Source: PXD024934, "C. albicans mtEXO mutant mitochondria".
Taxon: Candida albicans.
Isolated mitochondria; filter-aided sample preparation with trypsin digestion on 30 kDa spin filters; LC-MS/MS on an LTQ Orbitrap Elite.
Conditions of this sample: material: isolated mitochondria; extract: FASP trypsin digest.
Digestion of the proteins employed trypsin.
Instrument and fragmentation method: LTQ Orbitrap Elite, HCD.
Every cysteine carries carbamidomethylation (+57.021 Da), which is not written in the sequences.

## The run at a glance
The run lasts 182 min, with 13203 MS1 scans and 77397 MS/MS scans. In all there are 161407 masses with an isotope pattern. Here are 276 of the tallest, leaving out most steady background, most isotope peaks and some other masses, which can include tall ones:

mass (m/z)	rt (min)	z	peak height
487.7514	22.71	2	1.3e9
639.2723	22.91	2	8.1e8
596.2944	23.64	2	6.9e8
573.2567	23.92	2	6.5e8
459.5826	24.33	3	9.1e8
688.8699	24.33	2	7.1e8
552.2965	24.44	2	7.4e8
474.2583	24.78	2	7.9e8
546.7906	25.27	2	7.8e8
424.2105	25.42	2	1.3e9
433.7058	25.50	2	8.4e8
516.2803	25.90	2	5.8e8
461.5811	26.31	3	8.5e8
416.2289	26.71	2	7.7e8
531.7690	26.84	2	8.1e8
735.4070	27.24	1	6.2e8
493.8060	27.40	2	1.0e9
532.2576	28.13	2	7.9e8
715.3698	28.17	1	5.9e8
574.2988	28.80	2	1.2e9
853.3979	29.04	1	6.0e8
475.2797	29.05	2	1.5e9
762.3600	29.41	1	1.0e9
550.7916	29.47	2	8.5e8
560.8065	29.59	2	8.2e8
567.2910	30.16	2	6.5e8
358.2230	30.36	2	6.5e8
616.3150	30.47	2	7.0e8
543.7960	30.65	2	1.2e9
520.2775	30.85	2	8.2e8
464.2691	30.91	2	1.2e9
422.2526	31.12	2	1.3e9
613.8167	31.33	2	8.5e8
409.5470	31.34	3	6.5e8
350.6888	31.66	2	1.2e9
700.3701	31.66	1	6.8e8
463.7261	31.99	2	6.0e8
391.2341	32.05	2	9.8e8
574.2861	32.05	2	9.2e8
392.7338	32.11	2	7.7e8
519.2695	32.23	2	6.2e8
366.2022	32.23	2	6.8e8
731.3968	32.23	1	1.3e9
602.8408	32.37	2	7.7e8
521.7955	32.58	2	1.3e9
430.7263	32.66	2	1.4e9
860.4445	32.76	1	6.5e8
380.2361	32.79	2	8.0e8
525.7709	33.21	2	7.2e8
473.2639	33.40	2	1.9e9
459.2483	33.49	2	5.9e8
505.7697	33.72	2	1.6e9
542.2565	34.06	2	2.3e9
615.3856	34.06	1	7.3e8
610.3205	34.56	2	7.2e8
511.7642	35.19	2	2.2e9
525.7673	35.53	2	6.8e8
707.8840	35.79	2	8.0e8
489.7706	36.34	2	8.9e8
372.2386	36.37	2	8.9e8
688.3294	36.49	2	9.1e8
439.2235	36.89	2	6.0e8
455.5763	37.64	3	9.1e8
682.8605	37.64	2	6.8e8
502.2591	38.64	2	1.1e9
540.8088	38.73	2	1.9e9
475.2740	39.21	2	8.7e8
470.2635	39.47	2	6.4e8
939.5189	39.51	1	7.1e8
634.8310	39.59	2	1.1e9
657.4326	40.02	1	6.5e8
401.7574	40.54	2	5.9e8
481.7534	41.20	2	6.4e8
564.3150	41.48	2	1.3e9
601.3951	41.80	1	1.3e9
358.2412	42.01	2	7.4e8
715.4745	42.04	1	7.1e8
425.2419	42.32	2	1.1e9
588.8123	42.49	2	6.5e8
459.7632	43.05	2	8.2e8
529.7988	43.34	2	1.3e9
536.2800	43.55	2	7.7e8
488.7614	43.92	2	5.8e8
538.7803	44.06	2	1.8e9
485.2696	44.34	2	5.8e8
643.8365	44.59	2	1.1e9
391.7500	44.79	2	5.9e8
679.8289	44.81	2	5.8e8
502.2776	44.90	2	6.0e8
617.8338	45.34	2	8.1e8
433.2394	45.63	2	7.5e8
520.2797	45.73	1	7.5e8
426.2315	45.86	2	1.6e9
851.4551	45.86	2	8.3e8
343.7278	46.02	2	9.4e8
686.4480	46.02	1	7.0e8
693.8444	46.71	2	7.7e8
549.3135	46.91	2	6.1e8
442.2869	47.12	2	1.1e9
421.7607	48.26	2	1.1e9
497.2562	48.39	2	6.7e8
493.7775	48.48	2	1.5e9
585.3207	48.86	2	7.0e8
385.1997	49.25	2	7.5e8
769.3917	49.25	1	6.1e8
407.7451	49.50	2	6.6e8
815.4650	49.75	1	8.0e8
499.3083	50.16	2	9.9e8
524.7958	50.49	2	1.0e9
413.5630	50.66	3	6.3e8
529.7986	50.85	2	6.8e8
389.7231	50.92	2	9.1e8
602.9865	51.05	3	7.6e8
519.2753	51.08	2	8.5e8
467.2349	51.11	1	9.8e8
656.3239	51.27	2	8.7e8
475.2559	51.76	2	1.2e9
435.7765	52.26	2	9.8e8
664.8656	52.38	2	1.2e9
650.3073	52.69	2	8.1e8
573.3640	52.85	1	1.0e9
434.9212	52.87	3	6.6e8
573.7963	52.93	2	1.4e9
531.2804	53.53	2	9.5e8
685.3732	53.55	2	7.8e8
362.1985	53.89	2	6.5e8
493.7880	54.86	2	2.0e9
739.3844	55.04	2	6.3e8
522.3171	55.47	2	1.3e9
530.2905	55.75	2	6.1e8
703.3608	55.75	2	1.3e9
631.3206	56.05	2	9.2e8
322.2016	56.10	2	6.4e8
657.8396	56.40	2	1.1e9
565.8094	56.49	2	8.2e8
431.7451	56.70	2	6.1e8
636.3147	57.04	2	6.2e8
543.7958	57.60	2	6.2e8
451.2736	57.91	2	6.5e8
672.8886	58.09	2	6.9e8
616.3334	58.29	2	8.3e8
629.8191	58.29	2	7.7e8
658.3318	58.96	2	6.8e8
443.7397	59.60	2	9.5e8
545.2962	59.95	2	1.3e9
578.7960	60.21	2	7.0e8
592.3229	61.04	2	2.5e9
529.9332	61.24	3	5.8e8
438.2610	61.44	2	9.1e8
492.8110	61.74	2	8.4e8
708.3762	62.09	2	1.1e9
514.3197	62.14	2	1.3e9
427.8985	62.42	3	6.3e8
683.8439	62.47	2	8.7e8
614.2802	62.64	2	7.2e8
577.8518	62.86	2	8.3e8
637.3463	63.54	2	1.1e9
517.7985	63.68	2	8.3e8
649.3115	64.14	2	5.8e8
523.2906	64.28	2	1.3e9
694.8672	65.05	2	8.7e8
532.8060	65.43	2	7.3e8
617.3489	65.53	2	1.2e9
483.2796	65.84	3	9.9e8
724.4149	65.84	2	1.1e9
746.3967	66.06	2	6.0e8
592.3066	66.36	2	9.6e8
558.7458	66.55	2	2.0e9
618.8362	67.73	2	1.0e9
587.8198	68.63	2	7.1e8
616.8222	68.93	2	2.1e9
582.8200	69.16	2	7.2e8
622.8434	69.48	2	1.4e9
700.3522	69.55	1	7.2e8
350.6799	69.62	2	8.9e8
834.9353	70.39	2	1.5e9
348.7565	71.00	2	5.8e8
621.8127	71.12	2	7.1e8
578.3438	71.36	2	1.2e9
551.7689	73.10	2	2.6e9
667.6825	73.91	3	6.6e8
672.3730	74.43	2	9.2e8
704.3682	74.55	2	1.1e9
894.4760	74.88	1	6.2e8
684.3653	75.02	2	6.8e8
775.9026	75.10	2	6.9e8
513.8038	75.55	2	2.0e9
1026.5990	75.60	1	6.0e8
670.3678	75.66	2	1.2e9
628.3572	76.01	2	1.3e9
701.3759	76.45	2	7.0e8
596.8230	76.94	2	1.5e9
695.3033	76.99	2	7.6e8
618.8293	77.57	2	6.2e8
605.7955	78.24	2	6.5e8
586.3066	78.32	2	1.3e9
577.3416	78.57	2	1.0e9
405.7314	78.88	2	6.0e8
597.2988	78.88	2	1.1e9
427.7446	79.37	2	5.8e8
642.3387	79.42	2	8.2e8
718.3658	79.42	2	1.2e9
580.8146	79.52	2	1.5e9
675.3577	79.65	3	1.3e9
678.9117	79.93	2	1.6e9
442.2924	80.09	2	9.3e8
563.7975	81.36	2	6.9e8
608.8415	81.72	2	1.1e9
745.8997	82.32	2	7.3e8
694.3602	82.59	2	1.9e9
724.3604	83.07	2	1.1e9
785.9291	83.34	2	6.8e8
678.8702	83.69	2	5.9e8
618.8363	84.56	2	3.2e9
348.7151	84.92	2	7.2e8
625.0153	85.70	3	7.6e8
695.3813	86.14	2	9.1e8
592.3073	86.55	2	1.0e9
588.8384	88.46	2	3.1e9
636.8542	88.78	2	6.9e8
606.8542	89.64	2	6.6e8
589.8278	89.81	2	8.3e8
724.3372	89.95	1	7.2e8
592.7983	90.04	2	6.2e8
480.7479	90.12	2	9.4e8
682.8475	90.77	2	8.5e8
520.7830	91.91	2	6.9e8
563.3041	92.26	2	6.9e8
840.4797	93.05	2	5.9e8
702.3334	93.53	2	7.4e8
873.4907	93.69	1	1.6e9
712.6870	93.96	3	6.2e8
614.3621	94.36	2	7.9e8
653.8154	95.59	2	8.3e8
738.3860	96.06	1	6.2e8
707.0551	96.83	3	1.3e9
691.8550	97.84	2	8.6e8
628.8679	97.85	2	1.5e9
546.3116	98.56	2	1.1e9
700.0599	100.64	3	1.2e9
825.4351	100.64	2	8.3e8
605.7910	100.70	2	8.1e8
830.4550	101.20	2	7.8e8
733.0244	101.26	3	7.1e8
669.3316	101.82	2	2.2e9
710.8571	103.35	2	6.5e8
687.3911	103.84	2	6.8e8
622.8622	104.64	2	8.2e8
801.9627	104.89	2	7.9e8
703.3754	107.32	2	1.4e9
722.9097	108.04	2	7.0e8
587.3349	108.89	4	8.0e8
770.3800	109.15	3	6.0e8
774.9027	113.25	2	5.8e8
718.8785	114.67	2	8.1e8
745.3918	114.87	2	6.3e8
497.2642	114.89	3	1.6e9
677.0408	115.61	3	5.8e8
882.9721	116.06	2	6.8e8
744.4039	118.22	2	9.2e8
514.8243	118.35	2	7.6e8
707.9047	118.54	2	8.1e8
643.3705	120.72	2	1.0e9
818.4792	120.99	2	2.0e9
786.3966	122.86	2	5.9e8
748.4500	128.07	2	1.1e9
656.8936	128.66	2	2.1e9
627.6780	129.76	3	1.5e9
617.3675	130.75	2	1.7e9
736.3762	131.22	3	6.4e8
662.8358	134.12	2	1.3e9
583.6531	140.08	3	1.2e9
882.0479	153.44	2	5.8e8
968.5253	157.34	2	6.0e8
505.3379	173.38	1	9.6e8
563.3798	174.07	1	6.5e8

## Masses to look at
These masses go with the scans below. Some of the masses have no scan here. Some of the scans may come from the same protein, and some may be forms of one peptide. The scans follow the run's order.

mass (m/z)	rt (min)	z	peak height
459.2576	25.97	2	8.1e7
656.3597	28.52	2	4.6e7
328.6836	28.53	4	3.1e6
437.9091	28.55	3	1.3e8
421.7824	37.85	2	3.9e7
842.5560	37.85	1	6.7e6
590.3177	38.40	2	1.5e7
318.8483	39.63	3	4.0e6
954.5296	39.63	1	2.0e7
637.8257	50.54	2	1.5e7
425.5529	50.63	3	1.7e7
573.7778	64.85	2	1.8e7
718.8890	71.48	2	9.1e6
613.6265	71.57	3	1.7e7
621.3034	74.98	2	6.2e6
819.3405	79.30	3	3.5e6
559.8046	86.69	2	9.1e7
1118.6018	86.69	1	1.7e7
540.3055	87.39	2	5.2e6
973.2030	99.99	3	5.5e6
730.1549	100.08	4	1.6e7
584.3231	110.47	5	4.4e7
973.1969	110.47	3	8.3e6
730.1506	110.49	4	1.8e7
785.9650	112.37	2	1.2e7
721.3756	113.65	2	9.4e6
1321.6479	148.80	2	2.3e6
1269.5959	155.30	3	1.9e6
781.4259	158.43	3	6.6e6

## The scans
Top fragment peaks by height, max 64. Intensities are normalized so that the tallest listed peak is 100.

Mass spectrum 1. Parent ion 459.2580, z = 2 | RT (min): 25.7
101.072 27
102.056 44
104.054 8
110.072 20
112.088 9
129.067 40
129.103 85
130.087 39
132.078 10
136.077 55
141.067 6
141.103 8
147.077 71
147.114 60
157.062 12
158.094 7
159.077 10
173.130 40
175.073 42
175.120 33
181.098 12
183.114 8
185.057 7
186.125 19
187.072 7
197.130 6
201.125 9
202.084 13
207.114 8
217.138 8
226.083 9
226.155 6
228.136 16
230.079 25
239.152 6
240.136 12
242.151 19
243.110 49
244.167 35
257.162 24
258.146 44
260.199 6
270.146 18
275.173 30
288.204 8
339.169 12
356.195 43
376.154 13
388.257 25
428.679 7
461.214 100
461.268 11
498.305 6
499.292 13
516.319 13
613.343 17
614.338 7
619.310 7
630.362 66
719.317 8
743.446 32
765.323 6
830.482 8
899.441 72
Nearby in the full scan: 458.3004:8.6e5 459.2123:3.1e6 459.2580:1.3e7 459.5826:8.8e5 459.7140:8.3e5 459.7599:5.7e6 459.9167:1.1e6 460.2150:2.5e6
Candidates:
  SSLNQIQK [99%]
Ion assignments: 101.072 [immonium Q] | 129.103 [y1-H2O] | 130.087 [y1-NH3] | 147.077 [a2] | 147.114 [y1] | 157.062 [b2-H2O] | 175.073 [b2] | 257.162 [y2-H2O] | 258.146 [y2-NH3] | 270.146 [b3-H2O] | 275.173 [y2] | 356.195 [internal LNQ] | 388.257 [y3] | 498.305 [y4-H2O] | 499.292 [y4-NH3] | 516.319 [y4] | 630.362 [y5] | 743.446 [y6] | 830.482 [y7]

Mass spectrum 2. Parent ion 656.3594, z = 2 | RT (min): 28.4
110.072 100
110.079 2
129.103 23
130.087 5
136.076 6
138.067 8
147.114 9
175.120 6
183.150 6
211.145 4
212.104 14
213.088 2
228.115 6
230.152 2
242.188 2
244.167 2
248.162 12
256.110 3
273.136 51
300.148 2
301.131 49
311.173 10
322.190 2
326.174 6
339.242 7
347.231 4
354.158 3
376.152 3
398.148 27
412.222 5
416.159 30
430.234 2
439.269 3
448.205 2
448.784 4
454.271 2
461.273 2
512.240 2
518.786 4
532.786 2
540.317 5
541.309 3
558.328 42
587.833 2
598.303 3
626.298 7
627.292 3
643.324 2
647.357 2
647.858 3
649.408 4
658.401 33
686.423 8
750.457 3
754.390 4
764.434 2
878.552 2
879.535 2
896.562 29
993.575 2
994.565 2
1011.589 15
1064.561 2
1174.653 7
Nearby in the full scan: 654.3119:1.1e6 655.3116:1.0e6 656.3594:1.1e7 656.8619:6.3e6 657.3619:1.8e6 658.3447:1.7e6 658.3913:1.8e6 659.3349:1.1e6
Candidates:
  HYDPIKPNVTK [99%]
Ion assignments: 110.072 [immonium H] | 129.103 [y1-H2O] | 130.087 [y1-NH3] | 136.076 [immonium Y] | 147.114 [y1] | 183.150 [internal PI-CO] | 211.145 [internal PI] | 212.104 [internal PN] | 213.088 [internal DP] | 230.152 [y2-H2O] | 242.188 [internal IK] | 248.162 [y2] | 273.136 [a2] | 301.131 [b2] | 311.173 [internal PNV] | 326.174 [internal DPI] | 339.242 [internal PIK] | 347.231 [y3] | 376.152 [internal YDP] | 398.148 [b3-H2O] | 412.222 [internal PNVT] | 416.159 [b3] | 439.269 [internal KPNV] | 448.784 [y8²⁺] | 454.271 [internal DPIK] | 461.273 [y4] | 532.786 [b9²⁺] | 540.317 [y5-H2O] | 558.328 [y5] | 587.833 [y10²⁺] | 598.303 [a5] | 626.298 [b5] | 647.357 [parent-H2O²⁺] | 649.408 [internal PIKPNV] | 686.423 [y6] | 754.390 [b6] | 878.552 [y8-H2O] | 879.535 [y8-NH3] | 896.562 [y8] | 993.575 [y9-H2O] | 994.565 [y9-NH3] | 1011.589 [y9] | 1064.561 [b9] | 1174.653 [y10]

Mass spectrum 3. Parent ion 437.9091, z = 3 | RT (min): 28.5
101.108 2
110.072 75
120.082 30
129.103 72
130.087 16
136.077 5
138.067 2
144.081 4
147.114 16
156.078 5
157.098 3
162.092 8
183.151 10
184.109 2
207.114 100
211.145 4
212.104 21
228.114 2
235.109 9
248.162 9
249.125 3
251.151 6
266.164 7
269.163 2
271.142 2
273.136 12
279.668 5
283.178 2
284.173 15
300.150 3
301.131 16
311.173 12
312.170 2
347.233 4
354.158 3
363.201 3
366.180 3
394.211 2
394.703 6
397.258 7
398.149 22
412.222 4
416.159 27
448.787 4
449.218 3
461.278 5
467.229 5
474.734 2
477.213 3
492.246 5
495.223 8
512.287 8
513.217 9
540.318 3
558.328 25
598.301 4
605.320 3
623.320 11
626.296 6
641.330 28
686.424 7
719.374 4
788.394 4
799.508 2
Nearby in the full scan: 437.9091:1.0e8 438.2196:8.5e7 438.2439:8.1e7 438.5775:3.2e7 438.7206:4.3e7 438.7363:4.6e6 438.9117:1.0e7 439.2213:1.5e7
Same neutral mass as scan 2, at another charge and at about the same time. Recurring here: scan 2's b5, y1, y2, y3, y4, y5, y6 and y8²⁺.
Candidates:
  HYDPIKPNVTK [99%]
Ion assignments: 101.108 [immonium K] | 110.072 [immonium H] | 129.103 [y1-H2O] | 130.087 [y1-NH3] | 136.077 [immonium Y] | 147.114 [y1] | 248.162 [y2] | 273.136 [a2] | 279.668 [y5²⁺] | 301.131 [b2] | 311.173 [internal PNV] | 347.233 [y3] | 398.149 [b3-H2O] | 412.222 [internal PNVT] | 416.159 [b3] | 448.787 [y8²⁺] | 461.278 [y4] | 474.734 [b8-NH3²⁺] | 513.217 [b4] | 540.318 [y5-H2O] | 558.328 [y5] | 598.301 [a5] | 626.296 [b5] | 686.424 [y6] | 799.508 [y7]

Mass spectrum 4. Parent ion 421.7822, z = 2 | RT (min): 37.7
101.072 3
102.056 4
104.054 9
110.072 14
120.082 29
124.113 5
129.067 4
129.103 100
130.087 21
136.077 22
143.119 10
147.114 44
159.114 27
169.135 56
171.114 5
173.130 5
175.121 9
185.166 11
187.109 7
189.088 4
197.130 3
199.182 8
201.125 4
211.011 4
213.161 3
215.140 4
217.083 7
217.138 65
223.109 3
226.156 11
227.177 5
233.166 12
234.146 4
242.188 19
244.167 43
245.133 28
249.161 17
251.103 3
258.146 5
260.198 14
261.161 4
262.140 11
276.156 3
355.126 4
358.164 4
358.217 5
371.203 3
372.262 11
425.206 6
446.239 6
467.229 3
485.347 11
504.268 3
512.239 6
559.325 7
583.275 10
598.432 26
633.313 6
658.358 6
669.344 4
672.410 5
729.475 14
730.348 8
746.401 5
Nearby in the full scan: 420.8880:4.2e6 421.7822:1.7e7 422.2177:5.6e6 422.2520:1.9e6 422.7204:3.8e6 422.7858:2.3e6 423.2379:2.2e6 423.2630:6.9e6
Candidates:
  IMILKPK [99%]
Ion assignments: 104.054 [immonium M] | 129.103 [y1-H2O] | 130.087 [y1-NH3] | 147.114 [y1] | 217.138 [a2] | 226.156 [y2-H2O] | 244.167 [y2] | 245.133 [b2] | 358.217 [b3] | 372.262 [y3] | 485.347 [y4] | 598.432 [y5] | 729.475 [y6]
Probable second peptide in the scan: IFASYDK/2 at m/z 422.22, with 261.161 [b2] | 262.140 [y2] | 425.206 [y3] | 512.239 [y4] | 583.275 [y5] | 730.348 [y6]

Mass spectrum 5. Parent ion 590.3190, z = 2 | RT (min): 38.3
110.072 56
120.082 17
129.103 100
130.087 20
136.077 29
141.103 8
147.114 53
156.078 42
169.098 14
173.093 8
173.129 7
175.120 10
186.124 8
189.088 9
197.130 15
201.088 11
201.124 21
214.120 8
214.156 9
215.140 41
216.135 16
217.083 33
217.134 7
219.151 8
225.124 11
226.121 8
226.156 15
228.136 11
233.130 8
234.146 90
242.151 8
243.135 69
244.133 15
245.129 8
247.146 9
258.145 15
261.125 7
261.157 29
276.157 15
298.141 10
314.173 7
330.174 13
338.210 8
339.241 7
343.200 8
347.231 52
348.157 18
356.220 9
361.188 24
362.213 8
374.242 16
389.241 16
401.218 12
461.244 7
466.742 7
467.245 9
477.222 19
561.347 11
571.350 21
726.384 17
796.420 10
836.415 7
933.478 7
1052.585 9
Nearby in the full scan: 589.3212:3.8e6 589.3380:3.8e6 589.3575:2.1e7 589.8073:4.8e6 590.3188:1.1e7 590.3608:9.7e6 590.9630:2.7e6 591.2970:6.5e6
Candidates:
  KIDRMM[Oxidation]LEK [25%]
  KIDRM[Oxidation]MLEK [20%]
Ion assignments, taking the likeliest candidate: 129.103 [y1-H2O] | 130.087 [y1-NH3] | 147.114 [y1] | 258.145 [y2-H2O] | 276.157 [y2] | 314.173 [b5-NH3²⁺] | 389.241 [y3]

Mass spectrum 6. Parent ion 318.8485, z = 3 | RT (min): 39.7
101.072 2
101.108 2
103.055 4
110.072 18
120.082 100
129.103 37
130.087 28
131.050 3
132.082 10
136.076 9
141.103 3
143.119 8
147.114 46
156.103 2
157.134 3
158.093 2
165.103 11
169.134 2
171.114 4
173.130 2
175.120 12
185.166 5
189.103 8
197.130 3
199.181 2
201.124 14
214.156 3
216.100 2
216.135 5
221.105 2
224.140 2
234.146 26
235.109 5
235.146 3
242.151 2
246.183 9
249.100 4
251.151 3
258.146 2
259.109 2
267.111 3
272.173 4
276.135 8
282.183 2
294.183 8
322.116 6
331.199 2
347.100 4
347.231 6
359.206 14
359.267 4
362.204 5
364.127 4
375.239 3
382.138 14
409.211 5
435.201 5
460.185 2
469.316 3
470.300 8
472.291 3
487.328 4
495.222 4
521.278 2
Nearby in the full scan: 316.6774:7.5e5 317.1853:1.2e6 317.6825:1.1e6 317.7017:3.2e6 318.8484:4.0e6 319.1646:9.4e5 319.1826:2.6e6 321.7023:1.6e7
Candidates:
  DEHLLISK [85%]
Ion assignments: 101.108 [immonium K] | 110.072 [immonium H] | 129.103 [y1-H2O] | 130.087 [y1-NH3] | 147.114 [y1] | 216.135 [y2-H2O] | 234.146 [y2] | 347.231 [y3] | 364.127 [b3-H2O] | 382.138 [b3] | 495.222 [b4]

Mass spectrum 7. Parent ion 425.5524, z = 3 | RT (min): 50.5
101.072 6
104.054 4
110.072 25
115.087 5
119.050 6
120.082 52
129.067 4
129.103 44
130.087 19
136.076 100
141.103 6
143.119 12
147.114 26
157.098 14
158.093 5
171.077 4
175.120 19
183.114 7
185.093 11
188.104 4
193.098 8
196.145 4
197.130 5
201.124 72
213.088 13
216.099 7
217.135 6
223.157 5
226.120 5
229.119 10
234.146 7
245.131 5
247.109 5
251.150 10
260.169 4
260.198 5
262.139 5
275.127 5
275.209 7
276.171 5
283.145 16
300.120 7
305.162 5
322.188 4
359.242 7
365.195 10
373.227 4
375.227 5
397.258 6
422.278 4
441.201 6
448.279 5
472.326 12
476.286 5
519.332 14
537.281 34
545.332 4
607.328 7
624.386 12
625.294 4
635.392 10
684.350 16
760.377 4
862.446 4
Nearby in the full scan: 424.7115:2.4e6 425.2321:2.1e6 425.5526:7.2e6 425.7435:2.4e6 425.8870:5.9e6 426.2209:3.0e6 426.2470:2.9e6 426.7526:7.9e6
Candidates:
  SPDLDNNPFKK [99%]
Ion assignments: 120.082 [immonium F] | 129.103 [y1-H2O] | 130.087 [y1-NH3] | 147.114 [y1] | 157.098 [a2] | 185.093 [b2] | 260.169 [y4²⁺] | 275.209 [y2] | 300.120 [b3] | 373.227 [internal PFK] | 422.278 [y3] | 441.201 [internal PDLD] | 519.332 [y4] | 862.446 [y7]

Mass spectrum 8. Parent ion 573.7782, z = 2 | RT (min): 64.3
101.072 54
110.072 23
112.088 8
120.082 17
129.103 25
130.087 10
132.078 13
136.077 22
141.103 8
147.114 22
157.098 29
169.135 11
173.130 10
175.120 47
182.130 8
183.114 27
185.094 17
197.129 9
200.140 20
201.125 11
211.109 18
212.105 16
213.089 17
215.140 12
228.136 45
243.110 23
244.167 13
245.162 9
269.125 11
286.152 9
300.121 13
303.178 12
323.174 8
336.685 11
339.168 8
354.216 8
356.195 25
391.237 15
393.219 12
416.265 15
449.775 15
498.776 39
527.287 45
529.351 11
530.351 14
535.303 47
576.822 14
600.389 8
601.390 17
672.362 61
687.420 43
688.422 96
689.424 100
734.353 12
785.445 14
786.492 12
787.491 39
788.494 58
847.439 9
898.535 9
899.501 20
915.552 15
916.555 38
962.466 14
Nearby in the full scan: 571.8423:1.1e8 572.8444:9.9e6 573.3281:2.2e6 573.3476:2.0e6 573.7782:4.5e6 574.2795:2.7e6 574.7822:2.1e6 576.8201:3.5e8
Against scan 7, the neutral mass is about 128.09 Da lighter. Recurring here: that scan's b2, b3 and y1. Moved by the same mass: scan 7's y4 to 391.237 (y3 here), y7 to 734.353 (y6 here).
Candidates:
  SPDLDNNPFK [90%]
Ion assignments: 120.082 [immonium F] | 129.103 [y1-H2O] | 130.087 [y1-NH3] | 147.114 [y1] | 157.098 [a2] | 185.094 [b2] | 300.121 [b3] | 391.237 [y3] | 734.353 [y6] | 847.439 [y7] | 962.466 [y8]

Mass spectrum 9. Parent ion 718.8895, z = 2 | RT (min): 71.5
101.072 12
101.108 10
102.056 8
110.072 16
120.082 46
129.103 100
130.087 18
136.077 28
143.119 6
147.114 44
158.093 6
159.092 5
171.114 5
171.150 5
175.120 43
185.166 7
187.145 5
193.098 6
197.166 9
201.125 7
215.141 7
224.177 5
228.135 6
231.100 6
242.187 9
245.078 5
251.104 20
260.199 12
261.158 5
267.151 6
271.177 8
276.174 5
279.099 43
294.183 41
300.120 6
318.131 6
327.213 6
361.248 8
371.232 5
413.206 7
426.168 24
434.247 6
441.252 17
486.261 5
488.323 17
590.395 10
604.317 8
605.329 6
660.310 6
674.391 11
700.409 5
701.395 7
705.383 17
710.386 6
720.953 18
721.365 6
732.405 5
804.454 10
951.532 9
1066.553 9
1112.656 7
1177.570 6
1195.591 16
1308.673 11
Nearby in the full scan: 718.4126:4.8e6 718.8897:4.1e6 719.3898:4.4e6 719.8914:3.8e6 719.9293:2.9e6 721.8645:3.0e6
Candidates:
  KLEDFVSQETLK [99%]
Ion assignments: 101.072 [immonium Q] | 101.108 [a1] | 102.056 [immonium E] | 120.082 [immonium F] | 129.103 [y1-H2O] | 130.087 [y1-NH3] | 147.114 [y1] | 224.177 [b2-H2O] | 242.187 [b2] | 260.199 [y2] | 361.248 [y3] | 371.232 [b3] | 486.261 [b4] | 705.383 [y6] | 710.386 [parent-NH3²⁺] | 732.405 [b6] | 804.454 [y7] | 951.532 [y8] | 1066.553 [y9] | 1177.570 [b10] | 1195.591 [y10] | 1308.673 [y11]

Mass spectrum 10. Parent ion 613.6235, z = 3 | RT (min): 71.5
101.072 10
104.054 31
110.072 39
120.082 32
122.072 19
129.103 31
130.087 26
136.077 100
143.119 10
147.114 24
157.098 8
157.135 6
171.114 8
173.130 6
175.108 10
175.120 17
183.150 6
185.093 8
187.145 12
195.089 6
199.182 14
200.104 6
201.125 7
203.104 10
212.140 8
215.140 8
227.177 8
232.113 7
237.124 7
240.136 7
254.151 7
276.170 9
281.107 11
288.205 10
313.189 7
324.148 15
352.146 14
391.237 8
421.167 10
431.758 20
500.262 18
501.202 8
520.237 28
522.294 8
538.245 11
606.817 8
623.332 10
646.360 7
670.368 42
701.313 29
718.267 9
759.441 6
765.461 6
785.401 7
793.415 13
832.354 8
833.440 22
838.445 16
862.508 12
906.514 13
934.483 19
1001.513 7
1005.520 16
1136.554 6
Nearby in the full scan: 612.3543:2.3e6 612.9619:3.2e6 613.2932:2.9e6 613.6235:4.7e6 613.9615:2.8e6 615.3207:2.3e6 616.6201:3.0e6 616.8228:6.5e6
Candidates:
  GHTDCFIGSAPLSEGYK [90%]
Ion assignments: 110.072 [immonium H] | 120.082 [immonium F] | 129.103 [y1-H2O] | 130.087 [y1-NH3] | 136.077 [immonium Y] | 147.114 [y1] | 195.089 [b2] | 718.267 [b6] | 793.415 [y7]

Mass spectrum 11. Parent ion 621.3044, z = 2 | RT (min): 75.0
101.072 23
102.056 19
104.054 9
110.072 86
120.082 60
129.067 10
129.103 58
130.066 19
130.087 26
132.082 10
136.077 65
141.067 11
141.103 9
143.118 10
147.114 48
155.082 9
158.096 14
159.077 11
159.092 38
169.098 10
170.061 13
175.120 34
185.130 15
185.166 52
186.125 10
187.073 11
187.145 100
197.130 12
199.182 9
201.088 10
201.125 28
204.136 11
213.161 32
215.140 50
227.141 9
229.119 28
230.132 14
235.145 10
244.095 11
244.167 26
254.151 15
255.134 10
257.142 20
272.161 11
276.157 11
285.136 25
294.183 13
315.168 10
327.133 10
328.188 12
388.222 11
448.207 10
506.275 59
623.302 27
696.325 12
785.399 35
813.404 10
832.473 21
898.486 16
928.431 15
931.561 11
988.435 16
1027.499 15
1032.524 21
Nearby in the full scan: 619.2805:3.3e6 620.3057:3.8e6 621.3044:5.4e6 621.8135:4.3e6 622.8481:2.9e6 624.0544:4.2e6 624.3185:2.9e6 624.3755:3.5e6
Candidates:
  HFYFSLDQGK [90%]
Ion assignments: 101.072 [immonium Q] | 110.072 [immonium H] | 120.082 [immonium F] | 129.103 [y1-H2O] | 130.087 [y1-NH3] | 136.077 [immonium Y] | 147.114 [y1] | 186.125 [y2-H2O] | 204.136 [y2] | 257.142 [a2] | 285.136 [b2] | 315.168 [y3-NH3] | 448.207 [b3]

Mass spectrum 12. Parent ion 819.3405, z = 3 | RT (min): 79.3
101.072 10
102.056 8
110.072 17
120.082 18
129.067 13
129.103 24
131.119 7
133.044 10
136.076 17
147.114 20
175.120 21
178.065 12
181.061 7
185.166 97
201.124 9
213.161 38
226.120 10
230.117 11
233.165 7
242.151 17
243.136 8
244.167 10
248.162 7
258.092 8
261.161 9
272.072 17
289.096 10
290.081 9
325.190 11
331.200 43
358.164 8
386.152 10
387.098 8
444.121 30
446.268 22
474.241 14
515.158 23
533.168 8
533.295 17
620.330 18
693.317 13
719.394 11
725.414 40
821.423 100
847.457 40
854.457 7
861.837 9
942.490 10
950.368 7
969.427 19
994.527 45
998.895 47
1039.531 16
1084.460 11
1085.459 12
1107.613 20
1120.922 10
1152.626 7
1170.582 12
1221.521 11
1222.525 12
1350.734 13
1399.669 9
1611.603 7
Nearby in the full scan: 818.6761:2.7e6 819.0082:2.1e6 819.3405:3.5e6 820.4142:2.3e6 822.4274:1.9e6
Candidates:
  VIEDPCQCTEHDFECGPGFR via the M+3 peak [90%]
Ion assignments: 101.072 [immonium Q] | 102.056 [immonium E] | 110.072 [immonium H] | 120.082 [immonium F] | 133.044 [immonium C(cam)] | 175.120 [y1] | 185.166 [a2] | 213.161 [b2] | 358.164 [internal IED] | 386.152 [internal PCQ] | 533.295 [y5] | 693.317 [y6] | 861.837 [y14-NH3²⁺] | 950.368 [y15²⁺] | 969.427 [y8] | 998.895 [y16²⁺] | 1084.460 [y9] | 1085.459 [b9-H2O] | 1120.922 [y18²⁺] | 1221.521 [y10] | 1222.525 [y10 M+1]

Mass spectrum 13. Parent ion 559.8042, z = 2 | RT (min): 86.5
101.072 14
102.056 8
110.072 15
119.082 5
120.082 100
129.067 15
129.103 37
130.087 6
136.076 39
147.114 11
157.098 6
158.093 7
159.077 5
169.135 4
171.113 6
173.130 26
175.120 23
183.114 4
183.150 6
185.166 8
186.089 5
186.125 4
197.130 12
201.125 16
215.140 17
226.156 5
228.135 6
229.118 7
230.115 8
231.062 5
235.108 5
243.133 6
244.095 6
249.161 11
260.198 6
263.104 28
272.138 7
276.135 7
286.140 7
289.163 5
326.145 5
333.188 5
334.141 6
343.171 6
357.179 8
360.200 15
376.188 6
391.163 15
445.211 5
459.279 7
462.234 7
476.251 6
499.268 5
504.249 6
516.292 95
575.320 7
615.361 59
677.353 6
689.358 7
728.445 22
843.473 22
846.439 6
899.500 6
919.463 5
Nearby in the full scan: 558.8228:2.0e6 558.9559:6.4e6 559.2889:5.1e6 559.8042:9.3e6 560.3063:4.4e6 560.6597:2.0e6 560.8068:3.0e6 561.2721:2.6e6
Candidates:
  GAFDLVGVANR [99%]
Ion assignments: 101.072 [a2] | 120.082 [immonium F] | 129.067 [b2] | 158.093 [y1-NH3] | 171.113 [internal VA] | 175.120 [y1] | 186.089 [internal AN] | 201.125 [internal DL-CO] | 228.135 [internal GVA] | 229.118 [internal DL] | 235.108 [internal FD-CO] | 263.104 [internal FD] | 272.138 [y2-NH3] | 276.135 [b3] | 289.163 [y2] | 334.141 [internal AFD] | 343.171 [y3-NH3] | 360.200 [y3] | 376.188 [internal FDL] | 391.163 [b4] | 476.251 [a5] | 499.268 [y5-NH3] | 504.249 [b5] | 516.292 [y5] | 615.361 [y6] | 728.445 [y7] | 843.473 [y8]
Probable second peptide in the scan: GVENYNVPLNIEASR/3 at m/z 558.96, with 157.098 [b2] | 286.140 [b3] | 333.188 [y3] | 462.234 [y4] | 575.320 [y5] | 689.358 [y6] | 899.500 [y8]

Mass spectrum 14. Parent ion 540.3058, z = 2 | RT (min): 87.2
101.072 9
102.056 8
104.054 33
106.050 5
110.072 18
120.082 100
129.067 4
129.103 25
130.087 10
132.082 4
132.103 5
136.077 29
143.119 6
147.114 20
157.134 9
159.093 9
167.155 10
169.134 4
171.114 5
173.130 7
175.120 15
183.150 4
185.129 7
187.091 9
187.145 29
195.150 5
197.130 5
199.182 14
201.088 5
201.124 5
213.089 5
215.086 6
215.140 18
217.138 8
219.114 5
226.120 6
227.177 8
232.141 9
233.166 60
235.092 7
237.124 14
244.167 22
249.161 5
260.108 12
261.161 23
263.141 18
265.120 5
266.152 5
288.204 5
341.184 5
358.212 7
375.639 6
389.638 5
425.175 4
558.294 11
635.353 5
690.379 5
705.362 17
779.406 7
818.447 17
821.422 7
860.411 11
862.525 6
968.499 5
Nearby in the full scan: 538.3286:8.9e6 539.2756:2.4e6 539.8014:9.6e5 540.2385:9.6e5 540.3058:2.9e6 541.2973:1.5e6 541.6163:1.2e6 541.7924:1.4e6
Candidates:
  FIIFAENPK via the M+1 peak [99%]
Ion assignments: 102.056 [immonium E] | 120.082 [immonium F] | 129.103 [y1-H2O] | 130.087 [y1-NH3] | 147.114 [y1] | 233.166 [a2] | 244.167 [y2] | 261.161 [b2] | 341.184 [y3-NH3] | 358.212 [y3] | 558.294 [y5] | 705.362 [y6] | 818.447 [y7]

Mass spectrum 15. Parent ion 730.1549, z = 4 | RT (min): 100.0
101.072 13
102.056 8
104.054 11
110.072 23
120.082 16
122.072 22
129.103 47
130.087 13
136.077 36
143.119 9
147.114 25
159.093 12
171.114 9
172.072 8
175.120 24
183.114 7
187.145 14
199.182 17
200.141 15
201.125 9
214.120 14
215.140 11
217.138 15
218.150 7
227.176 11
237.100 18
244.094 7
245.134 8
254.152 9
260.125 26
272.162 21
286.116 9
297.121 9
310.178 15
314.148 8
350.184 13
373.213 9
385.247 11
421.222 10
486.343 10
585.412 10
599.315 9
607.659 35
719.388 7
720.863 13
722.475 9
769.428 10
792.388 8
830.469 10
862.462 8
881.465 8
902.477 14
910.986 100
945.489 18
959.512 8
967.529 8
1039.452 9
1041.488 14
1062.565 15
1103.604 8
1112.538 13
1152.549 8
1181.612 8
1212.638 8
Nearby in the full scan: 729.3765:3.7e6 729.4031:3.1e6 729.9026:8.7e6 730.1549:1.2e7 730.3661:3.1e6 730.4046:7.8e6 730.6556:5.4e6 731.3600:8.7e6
Candidates:
  LTNGNVISALIPGEGHNLQEHHVVLVR via the M+1 peak [85%]
Ion assignments: 101.072 [immonium Q] | 102.056 [immonium E] | 110.072 [immonium H] | 175.120 [y1] | 187.145 [a2] | 215.140 [b2] | 244.094 [internal GEG] | 254.152 [internal ISA-H2O] | 272.162 [internal ISA] | 286.116 [internal NGN] | 385.247 [internal ISAL] | 486.343 [y4] | 585.412 [y5] | 599.315 [b6] | 607.659 [y16³⁺] | 722.475 [y6] | 769.428 [y13²⁺] | 862.462 [y15²⁺] | 902.477 [y16-NH3²⁺] | 910.986 [y16²⁺] | 967.529 [y17²⁺]

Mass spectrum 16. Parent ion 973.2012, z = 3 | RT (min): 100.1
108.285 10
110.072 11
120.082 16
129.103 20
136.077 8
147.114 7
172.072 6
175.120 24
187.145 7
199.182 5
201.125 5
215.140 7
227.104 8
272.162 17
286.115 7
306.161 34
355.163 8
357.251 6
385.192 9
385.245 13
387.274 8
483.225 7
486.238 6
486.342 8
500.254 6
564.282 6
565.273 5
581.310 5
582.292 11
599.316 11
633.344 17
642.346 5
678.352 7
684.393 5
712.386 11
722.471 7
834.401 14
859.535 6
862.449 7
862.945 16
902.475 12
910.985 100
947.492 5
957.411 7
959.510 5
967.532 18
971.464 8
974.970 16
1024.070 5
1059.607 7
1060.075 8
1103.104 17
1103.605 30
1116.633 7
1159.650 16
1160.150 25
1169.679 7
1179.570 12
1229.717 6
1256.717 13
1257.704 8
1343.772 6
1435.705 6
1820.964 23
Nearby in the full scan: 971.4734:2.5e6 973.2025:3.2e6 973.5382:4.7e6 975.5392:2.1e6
Candidates:
  LTNGNVISALIPGEGHNLQEHHVVLVR via the M+1 peak [99%]
Ion assignments: 110.072 [immonium H] | 172.072 [internal NG] | 175.120 [y1] | 187.145 [a2] | 201.125 [internal IS] | 215.140 [b2] | 272.162 [internal ISA] | 286.115 [internal NGN] | 385.245 [internal ISAL] | 387.274 [y3] | 483.225 [b5-NH3] | 486.342 [y4] | 500.254 [b5] | 581.310 [b6-H2O] | 582.292 [b6-NH3] | 599.316 [b6] | 722.471 [y6] | 859.535 [y7] | 902.475 [y16-NH3²⁺] | 910.985 [y16²⁺] | 967.532 [y17²⁺] | 1024.070 [y18²⁺] | 1103.104 [y20²⁺] | 1103.605 [y20²⁺ M+1] | 1116.633 [y9] | 1159.650 [y21²⁺] | 1160.150 [y21²⁺ M+1] | 1229.717 [y10] | 1343.772 [y11] | 1820.964 [y16]

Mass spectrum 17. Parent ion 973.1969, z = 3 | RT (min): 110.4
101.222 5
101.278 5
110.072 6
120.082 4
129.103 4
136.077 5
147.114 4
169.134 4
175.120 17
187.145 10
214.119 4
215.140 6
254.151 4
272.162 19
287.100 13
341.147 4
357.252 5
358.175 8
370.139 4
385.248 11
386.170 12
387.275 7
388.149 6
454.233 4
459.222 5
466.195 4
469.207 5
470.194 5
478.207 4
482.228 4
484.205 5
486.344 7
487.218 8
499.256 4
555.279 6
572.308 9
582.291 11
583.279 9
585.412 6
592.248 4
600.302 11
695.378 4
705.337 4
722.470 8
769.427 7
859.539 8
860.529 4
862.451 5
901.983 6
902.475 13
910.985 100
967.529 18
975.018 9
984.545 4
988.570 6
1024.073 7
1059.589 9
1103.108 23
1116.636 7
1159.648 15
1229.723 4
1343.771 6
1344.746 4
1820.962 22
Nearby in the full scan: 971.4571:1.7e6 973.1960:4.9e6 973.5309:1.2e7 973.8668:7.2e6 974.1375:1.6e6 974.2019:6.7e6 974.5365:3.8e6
Candidates:
  LTN[Deamidated]GNVISALIPGEGHNLQEHHVVLVR [90%]
Ion assignments: 110.072 [immonium H] | 175.120 [y1] | 187.145 [a2] | 214.119 [internal NV] | 215.140 [b2] | 254.151 [internal ISA-H2O] | 272.162 [internal ISA] | 287.100 [internal N[Deamidated]GN] | 341.147 [internal PGEG] | 385.248 [internal ISAL] | 386.170 [internal N[Deamidated]GNV] | 387.275 [y3] | 388.149 [internal TN[Deamidated]GN] | 478.207 [internal PGEGH] | 484.205 [b5-NH3] | 486.344 [y4] | 572.308 [a6] | 582.291 [b6-H2O] | 583.279 [b6-NH3] | 585.412 [y5] | 592.248 [internal PGEGHN] | 600.302 [b6] | 695.378 [b7-H2O] | 722.470 [y6] | 769.427 [y13²⁺] | 859.539 [y7] | 862.451 [y15²⁺] | 901.983 [y16-H2O²⁺] | 902.475 [y16-NH3²⁺] | 910.985 [y16²⁺] | 967.529 [y17²⁺] | 984.545 [b10] | 988.570 [y8] | 1024.073 [y18²⁺] | 1059.589 [y19²⁺] | 1103.108 [y20²⁺] | 1116.636 [y9] | 1159.648 [y21²⁺] | 1229.723 [y10] | 1343.771 [y11] | 1820.962 [y16]

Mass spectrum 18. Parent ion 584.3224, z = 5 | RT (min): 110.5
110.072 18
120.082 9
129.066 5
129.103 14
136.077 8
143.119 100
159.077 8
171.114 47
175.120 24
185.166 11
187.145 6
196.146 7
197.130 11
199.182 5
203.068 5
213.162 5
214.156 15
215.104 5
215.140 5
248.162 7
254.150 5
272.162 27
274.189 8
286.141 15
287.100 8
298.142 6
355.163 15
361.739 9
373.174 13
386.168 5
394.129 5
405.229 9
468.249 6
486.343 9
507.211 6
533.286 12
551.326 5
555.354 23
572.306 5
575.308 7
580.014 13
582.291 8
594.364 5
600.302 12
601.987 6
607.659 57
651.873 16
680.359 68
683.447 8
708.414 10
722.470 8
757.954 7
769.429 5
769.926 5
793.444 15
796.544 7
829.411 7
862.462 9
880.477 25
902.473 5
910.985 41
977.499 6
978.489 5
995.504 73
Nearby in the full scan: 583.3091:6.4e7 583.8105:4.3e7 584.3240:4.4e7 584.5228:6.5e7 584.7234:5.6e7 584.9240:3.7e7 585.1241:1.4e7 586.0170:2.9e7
Same neutral mass as scan 17, at another charge and at about the same time. Shared peaks include that scan's b2, b6, y1, y4, y6, y13²⁺, y15²⁺ and y16²⁺.
Candidates:
  LTN[Deamidated]GNVISALIPGEGHNLQEHHVVLVR [65%]
  LTNGN[Deamidated]VISALIPGEGHNLQEHHVVLVR [20%]
Ion assignments, taking the likeliest candidate: 110.072 [immonium H] | 175.120 [y1] | 187.145 [a2] | 197.130 [b2-H2O] | 215.140 [b2] | 254.150 [internal ISA-H2O] | 272.162 [internal ISA] | 274.189 [y2] | 287.100 [internal N[Deamidated]GN] | 361.739 [y6²⁺] | 386.168 [internal N[Deamidated]GNV] | 486.343 [y4] | 572.306 [a6] | 575.308 [y15³⁺] | 582.291 [b6-H2O] | 600.302 [b6] | 607.659 [y16³⁺] | 722.470 [y6] | 769.429 [y13²⁺] | 769.926 [y13²⁺ M+1] | 862.462 [y15²⁺] | 902.473 [y16-NH3²⁺] | 910.985 [y16²⁺]

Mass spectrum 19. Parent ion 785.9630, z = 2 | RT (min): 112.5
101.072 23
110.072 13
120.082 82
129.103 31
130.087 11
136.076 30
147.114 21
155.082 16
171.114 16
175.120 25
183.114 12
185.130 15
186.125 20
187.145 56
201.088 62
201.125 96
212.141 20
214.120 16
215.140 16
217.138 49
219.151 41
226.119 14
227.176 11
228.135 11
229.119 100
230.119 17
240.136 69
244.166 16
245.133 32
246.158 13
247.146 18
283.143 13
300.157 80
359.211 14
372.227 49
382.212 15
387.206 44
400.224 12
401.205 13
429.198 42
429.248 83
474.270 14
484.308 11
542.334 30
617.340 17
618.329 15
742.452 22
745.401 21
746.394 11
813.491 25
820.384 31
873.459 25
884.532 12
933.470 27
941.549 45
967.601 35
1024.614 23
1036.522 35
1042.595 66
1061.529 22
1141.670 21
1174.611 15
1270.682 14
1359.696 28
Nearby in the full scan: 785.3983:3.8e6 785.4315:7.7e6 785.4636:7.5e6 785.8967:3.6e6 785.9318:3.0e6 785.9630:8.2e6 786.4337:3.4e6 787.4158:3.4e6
Candidates:
  FVTGPTPGILLGVGNK via the M+1 peak [65%]
Ion assignments: 120.082 [immonium F] | 129.103 [y1-H2O] | 130.087 [y1-NH3] | 147.114 [y1] | 219.151 [a2] | 247.146 [b2] | 387.206 [b4-H2O] | 400.224 [y4-NH3] | 474.270 [y5] | 484.308 [y10²⁺] | 967.601 [y10]

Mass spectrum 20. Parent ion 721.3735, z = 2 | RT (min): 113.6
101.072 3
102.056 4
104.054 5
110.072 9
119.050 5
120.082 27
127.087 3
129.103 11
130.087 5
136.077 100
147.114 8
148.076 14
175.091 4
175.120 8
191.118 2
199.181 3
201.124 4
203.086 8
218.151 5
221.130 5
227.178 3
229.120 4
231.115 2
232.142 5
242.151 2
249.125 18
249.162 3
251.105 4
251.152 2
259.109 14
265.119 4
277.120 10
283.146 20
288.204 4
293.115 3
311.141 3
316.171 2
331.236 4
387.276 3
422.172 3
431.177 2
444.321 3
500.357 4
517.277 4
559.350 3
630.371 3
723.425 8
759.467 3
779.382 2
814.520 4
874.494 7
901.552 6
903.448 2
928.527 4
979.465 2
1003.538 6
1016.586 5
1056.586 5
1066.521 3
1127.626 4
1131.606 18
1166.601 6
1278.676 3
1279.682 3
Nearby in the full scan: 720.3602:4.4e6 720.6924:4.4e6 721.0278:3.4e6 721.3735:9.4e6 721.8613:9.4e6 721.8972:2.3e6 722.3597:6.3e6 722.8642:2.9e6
Candidates:
  YFDDSSNLLVLR [99%]
Ion assignments: 120.082 [immonium F] | 136.077 [immonium Y] | 175.120 [y1] | 199.181 [internal LL-CO] | 227.178 [internal LL] | 283.146 [a2] | 288.204 [y2] | 311.141 [b2] | 387.276 [y3] | 500.357 [y4] | 814.520 [y7] | 901.552 [y8] | 1016.586 [y9] | 1131.606 [y10] | 1278.676 [y11] | 1279.682 [y11 M+1]
Probable second peptide in the scan: AMLAGAGQILGLDGR/2 at m/z 721.90, with 203.086 [b2] | 232.142 [y2] | 316.171 [b3] | 517.277 [y5] | 928.527 [y9] | 1056.586 [y11] | 1127.626 [y12]

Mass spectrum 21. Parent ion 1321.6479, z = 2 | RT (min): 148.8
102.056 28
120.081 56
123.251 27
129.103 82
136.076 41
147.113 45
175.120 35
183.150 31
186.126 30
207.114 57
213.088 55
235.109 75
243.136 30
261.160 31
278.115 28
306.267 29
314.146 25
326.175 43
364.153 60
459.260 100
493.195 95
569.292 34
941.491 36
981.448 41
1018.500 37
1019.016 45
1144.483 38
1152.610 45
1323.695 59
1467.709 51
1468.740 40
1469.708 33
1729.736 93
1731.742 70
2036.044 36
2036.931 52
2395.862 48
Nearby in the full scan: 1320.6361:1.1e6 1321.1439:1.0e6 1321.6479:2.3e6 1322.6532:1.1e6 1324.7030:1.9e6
Candidates:
  SFEEIPDIKDPIIYFEMDPTNK via the M+1 peak [90%]
Ion assignments: 102.056 [immonium E] | 120.081 [immonium F] | 129.103 [y1-H2O] | 136.076 [immonium Y] | 147.113 [y1] | 207.114 [a2] | 213.088 [internal PD] | 235.109 [b2] | 243.136 [internal EI] | 261.160 [y2] | 326.175 [internal IPD] | 364.153 [b3] | 459.260 [y4] | 493.195 [b4] | 981.448 [y8] | 1018.500 [y17²⁺] | 1144.483 [y9] | 1467.709 [y12] | 2036.044 [y17]

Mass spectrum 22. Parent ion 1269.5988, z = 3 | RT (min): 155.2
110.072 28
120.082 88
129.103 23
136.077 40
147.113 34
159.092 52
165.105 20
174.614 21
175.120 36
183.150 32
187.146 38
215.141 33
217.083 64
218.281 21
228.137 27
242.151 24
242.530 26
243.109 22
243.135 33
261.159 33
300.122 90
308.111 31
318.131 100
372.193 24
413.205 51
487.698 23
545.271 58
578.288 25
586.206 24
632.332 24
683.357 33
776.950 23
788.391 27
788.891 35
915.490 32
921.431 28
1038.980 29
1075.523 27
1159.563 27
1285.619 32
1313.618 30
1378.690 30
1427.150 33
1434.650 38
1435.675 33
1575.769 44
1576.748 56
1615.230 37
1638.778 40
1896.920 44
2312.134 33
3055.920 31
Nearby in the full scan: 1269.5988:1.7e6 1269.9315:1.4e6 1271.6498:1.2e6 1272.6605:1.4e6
Candidates:
  SETIFCTVNQLNSYGHIVESHLYNSNDFFQNK via the M+1 peak [60%]
  SETIFCTVN[Deamidated]QLNSYGHIVESHLYNSNDFFQNK [20%]
  SETIFCTVNQ[Deamidated]LNSYGHIVESHLYNSNDFFQNK [5%]
Ion assignments, taking the likeliest candidate: 110.072 [immonium H] | 120.082 [immonium F] | 129.103 [y1-H2O] | 136.077 [immonium Y] | 147.113 [y1] | 217.083 [b2] | 261.159 [y2] | 300.122 [b3-H2O] | 318.131 [b3] | 372.193 [y3-NH3] | 413.205 [b4-H2O] | 578.288 [b5] | 683.357 [y5] | 921.431 [y15²⁺] | 1313.618 [y22²⁺] | 1434.650 [y24²⁺]

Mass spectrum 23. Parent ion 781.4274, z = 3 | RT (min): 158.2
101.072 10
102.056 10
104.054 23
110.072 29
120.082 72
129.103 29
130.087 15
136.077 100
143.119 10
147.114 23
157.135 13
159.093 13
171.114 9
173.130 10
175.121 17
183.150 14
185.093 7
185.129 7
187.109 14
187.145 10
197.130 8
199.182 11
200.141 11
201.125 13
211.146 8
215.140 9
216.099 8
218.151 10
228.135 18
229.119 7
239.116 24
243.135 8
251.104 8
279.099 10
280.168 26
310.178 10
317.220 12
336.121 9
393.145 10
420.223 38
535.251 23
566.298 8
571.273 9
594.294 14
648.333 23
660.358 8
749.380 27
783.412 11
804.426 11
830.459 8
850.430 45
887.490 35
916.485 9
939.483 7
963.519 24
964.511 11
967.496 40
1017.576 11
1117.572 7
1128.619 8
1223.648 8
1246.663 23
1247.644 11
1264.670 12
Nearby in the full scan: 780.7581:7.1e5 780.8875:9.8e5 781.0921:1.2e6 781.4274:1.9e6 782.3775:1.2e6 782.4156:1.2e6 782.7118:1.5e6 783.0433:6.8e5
Candidates:
  VDLEHPIYPLSILTTIDGTSR via the M+2 peak [99%]
Ion assignments: 102.056 [immonium E] | 110.072 [immonium H] | 136.077 [immonium Y] | 173.130 [internal LS-CO] | 175.121 [y1] | 183.150 [internal PI-CO] | 187.109 [a2] | 187.145 [internal LT-CO] | 197.130 [internal LT-H2O] | 201.125 [internal LS] | 211.146 [internal PI] | 215.140 [internal LT] | 229.119 [internal DL] | 243.135 [internal LE] | 310.178 [b3-H2O] | 420.223 [y4] | 535.251 [y5] | 566.298 [a5] | 594.294 [b5] | 648.333 [y6] | 749.380 [y7] | 804.426 [b7] | 850.430 [y8] | 963.519 [y9] | 967.496 [b8] | 1246.663 [b11-H2O] | 1264.670 [b11]

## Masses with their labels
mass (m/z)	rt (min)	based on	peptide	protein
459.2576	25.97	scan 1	SSLNQIQK	Mitochondrial 37S ribosomal protein MRPS12 (Q5AA46)
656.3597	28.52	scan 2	HYDPIKPNVTK	Mitochondrial 37S ribosomal protein MRPS12 (Q5AA46)
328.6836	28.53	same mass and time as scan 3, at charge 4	HYDPIKPNVTK	Mitochondrial 37S ribosomal protein MRPS12 (Q5AA46)
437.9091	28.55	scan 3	HYDPIKPNVTK	Mitochondrial 37S ribosomal protein MRPS12 (Q5AA46)
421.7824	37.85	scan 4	IMILKPK	Mitochondrial 37S ribosomal protein MRPS12 (Q5AA46)
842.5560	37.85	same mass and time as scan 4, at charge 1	IMILKPK	Mitochondrial 37S ribosomal protein MRPS12 (Q5AA46)
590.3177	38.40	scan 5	KIDRMM[Oxidation]LEK (only a guess)	Putative integral membrane protein (A0A8H6F4V8), if the peptide is right
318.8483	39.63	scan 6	DEHLLISK	Putative integral membrane protein (A0A8H6F4V8)
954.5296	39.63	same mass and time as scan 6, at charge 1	DEHLLISK	Putative integral membrane protein (A0A8H6F4V8)
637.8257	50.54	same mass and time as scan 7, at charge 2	SPDLDNNPFKK	Mitochondrial 37S ribosomal protein MRPS12 (Q5AA46)
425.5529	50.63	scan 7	SPDLDNNPFKK	Mitochondrial 37S ribosomal protein MRPS12 (Q5AA46)
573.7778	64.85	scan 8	SPDLDNNPFK	Mitochondrial 37S ribosomal protein MRPS12 (Q5AA46)
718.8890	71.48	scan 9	KLEDFVSQETLK	Putative integral membrane protein (A0A8H6F4V8)
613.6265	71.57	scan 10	GHTDCFIGSAPLSEGYK	Putative integral membrane protein (A0A8H6F4V8)
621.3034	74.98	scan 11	HFYFSLDQGK	Putative integral membrane protein (A0A8H6F4V8)
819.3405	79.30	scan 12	VIEDPCQCTEHDFECGPGFR via the M+3 peak	Putative integral membrane protein (A0A8H6F4V8)
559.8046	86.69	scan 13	GAFDLVGVANR	Mitochondrial 37S ribosomal protein MRPS12 (Q5AA46)
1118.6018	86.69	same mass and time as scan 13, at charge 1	GAFDLVGVANR	Mitochondrial 37S ribosomal protein MRPS12 (Q5AA46)
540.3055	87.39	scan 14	FIIFAENPK via the M+1 peak	Putative integral membrane protein (A0A8H6F4V8)
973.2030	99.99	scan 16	LTNGNVISALIPGEGHNLQEHHVVLVR via the M+1 peak	Mitochondrial 37S ribosomal protein MRPS12 (Q5AA46)
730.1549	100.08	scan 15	LTNGNVISALIPGEGHNLQEHHVVLVR via the M+1 peak	Mitochondrial 37S ribosomal protein MRPS12 (Q5AA46)
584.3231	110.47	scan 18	LTN[Deamidated]GNVISALIPGEGHNLQEHHVVLVR (site uncertain)	Mitochondrial 37S ribosomal protein MRPS12 (Q5AA46)
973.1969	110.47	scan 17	LTN[Deamidated]GNVISALIPGEGHNLQEHHVVLVR	Mitochondrial 37S ribosomal protein MRPS12 (Q5AA46)
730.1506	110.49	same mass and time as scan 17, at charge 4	LTN[Deamidated]GNVISALIPGEGHNLQEHHVVLVR	Mitochondrial 37S ribosomal protein MRPS12 (Q5AA46)
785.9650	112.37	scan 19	FVTGPTPGILLGVGNK via the M+1 peak (uncertain)	Putative integral membrane protein (A0A8H6F4V8), if the peptide is right
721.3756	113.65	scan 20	YFDDSSNLLVLR	Putative integral membrane protein (A0A8H6F4V8)
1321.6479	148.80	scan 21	SFEEIPDIKDPIIYFEMDPTNK via the M+1 peak	Putative integral membrane protein (A0A8H6F4V8)
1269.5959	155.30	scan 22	SETIFCTVNQLNSYGHIVESHLYNSNDFFQNK via the M+1 peak (uncertain)	Putative integral membrane protein (A0A8H6F4V8)
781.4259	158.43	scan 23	VDLEHPIYPLSILTTIDGTSR via the M+2 peak	Putative integral membrane protein (A0A8H6F4V8)

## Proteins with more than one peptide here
- Scans 1, 2, 3, 4, 7, 8, 13, 15, 16, 17 and 18: 7 peptides of Mitochondrial 37S ribosomal protein MRPS12 (CAALFM_C106070WA, Q5AA46). These scans cover residues 56-63, 66-87, 93-99, 113-139 and 156-166 of its 180 residues.
- Scans 6, 9, 10, 11, 12, 14, 20, 21, 22 and 23: 10 peptides of Putative integral membrane protein (FOB64_003303, A0A8H6F4V8). These scans cover residues 41-60, 65-86, 192-223, 495-504, 509-529, 612-631, 677-688, 1212-1220 and 1280-1296 of its 1586 residues. Scans 5 and 19 may belong here too.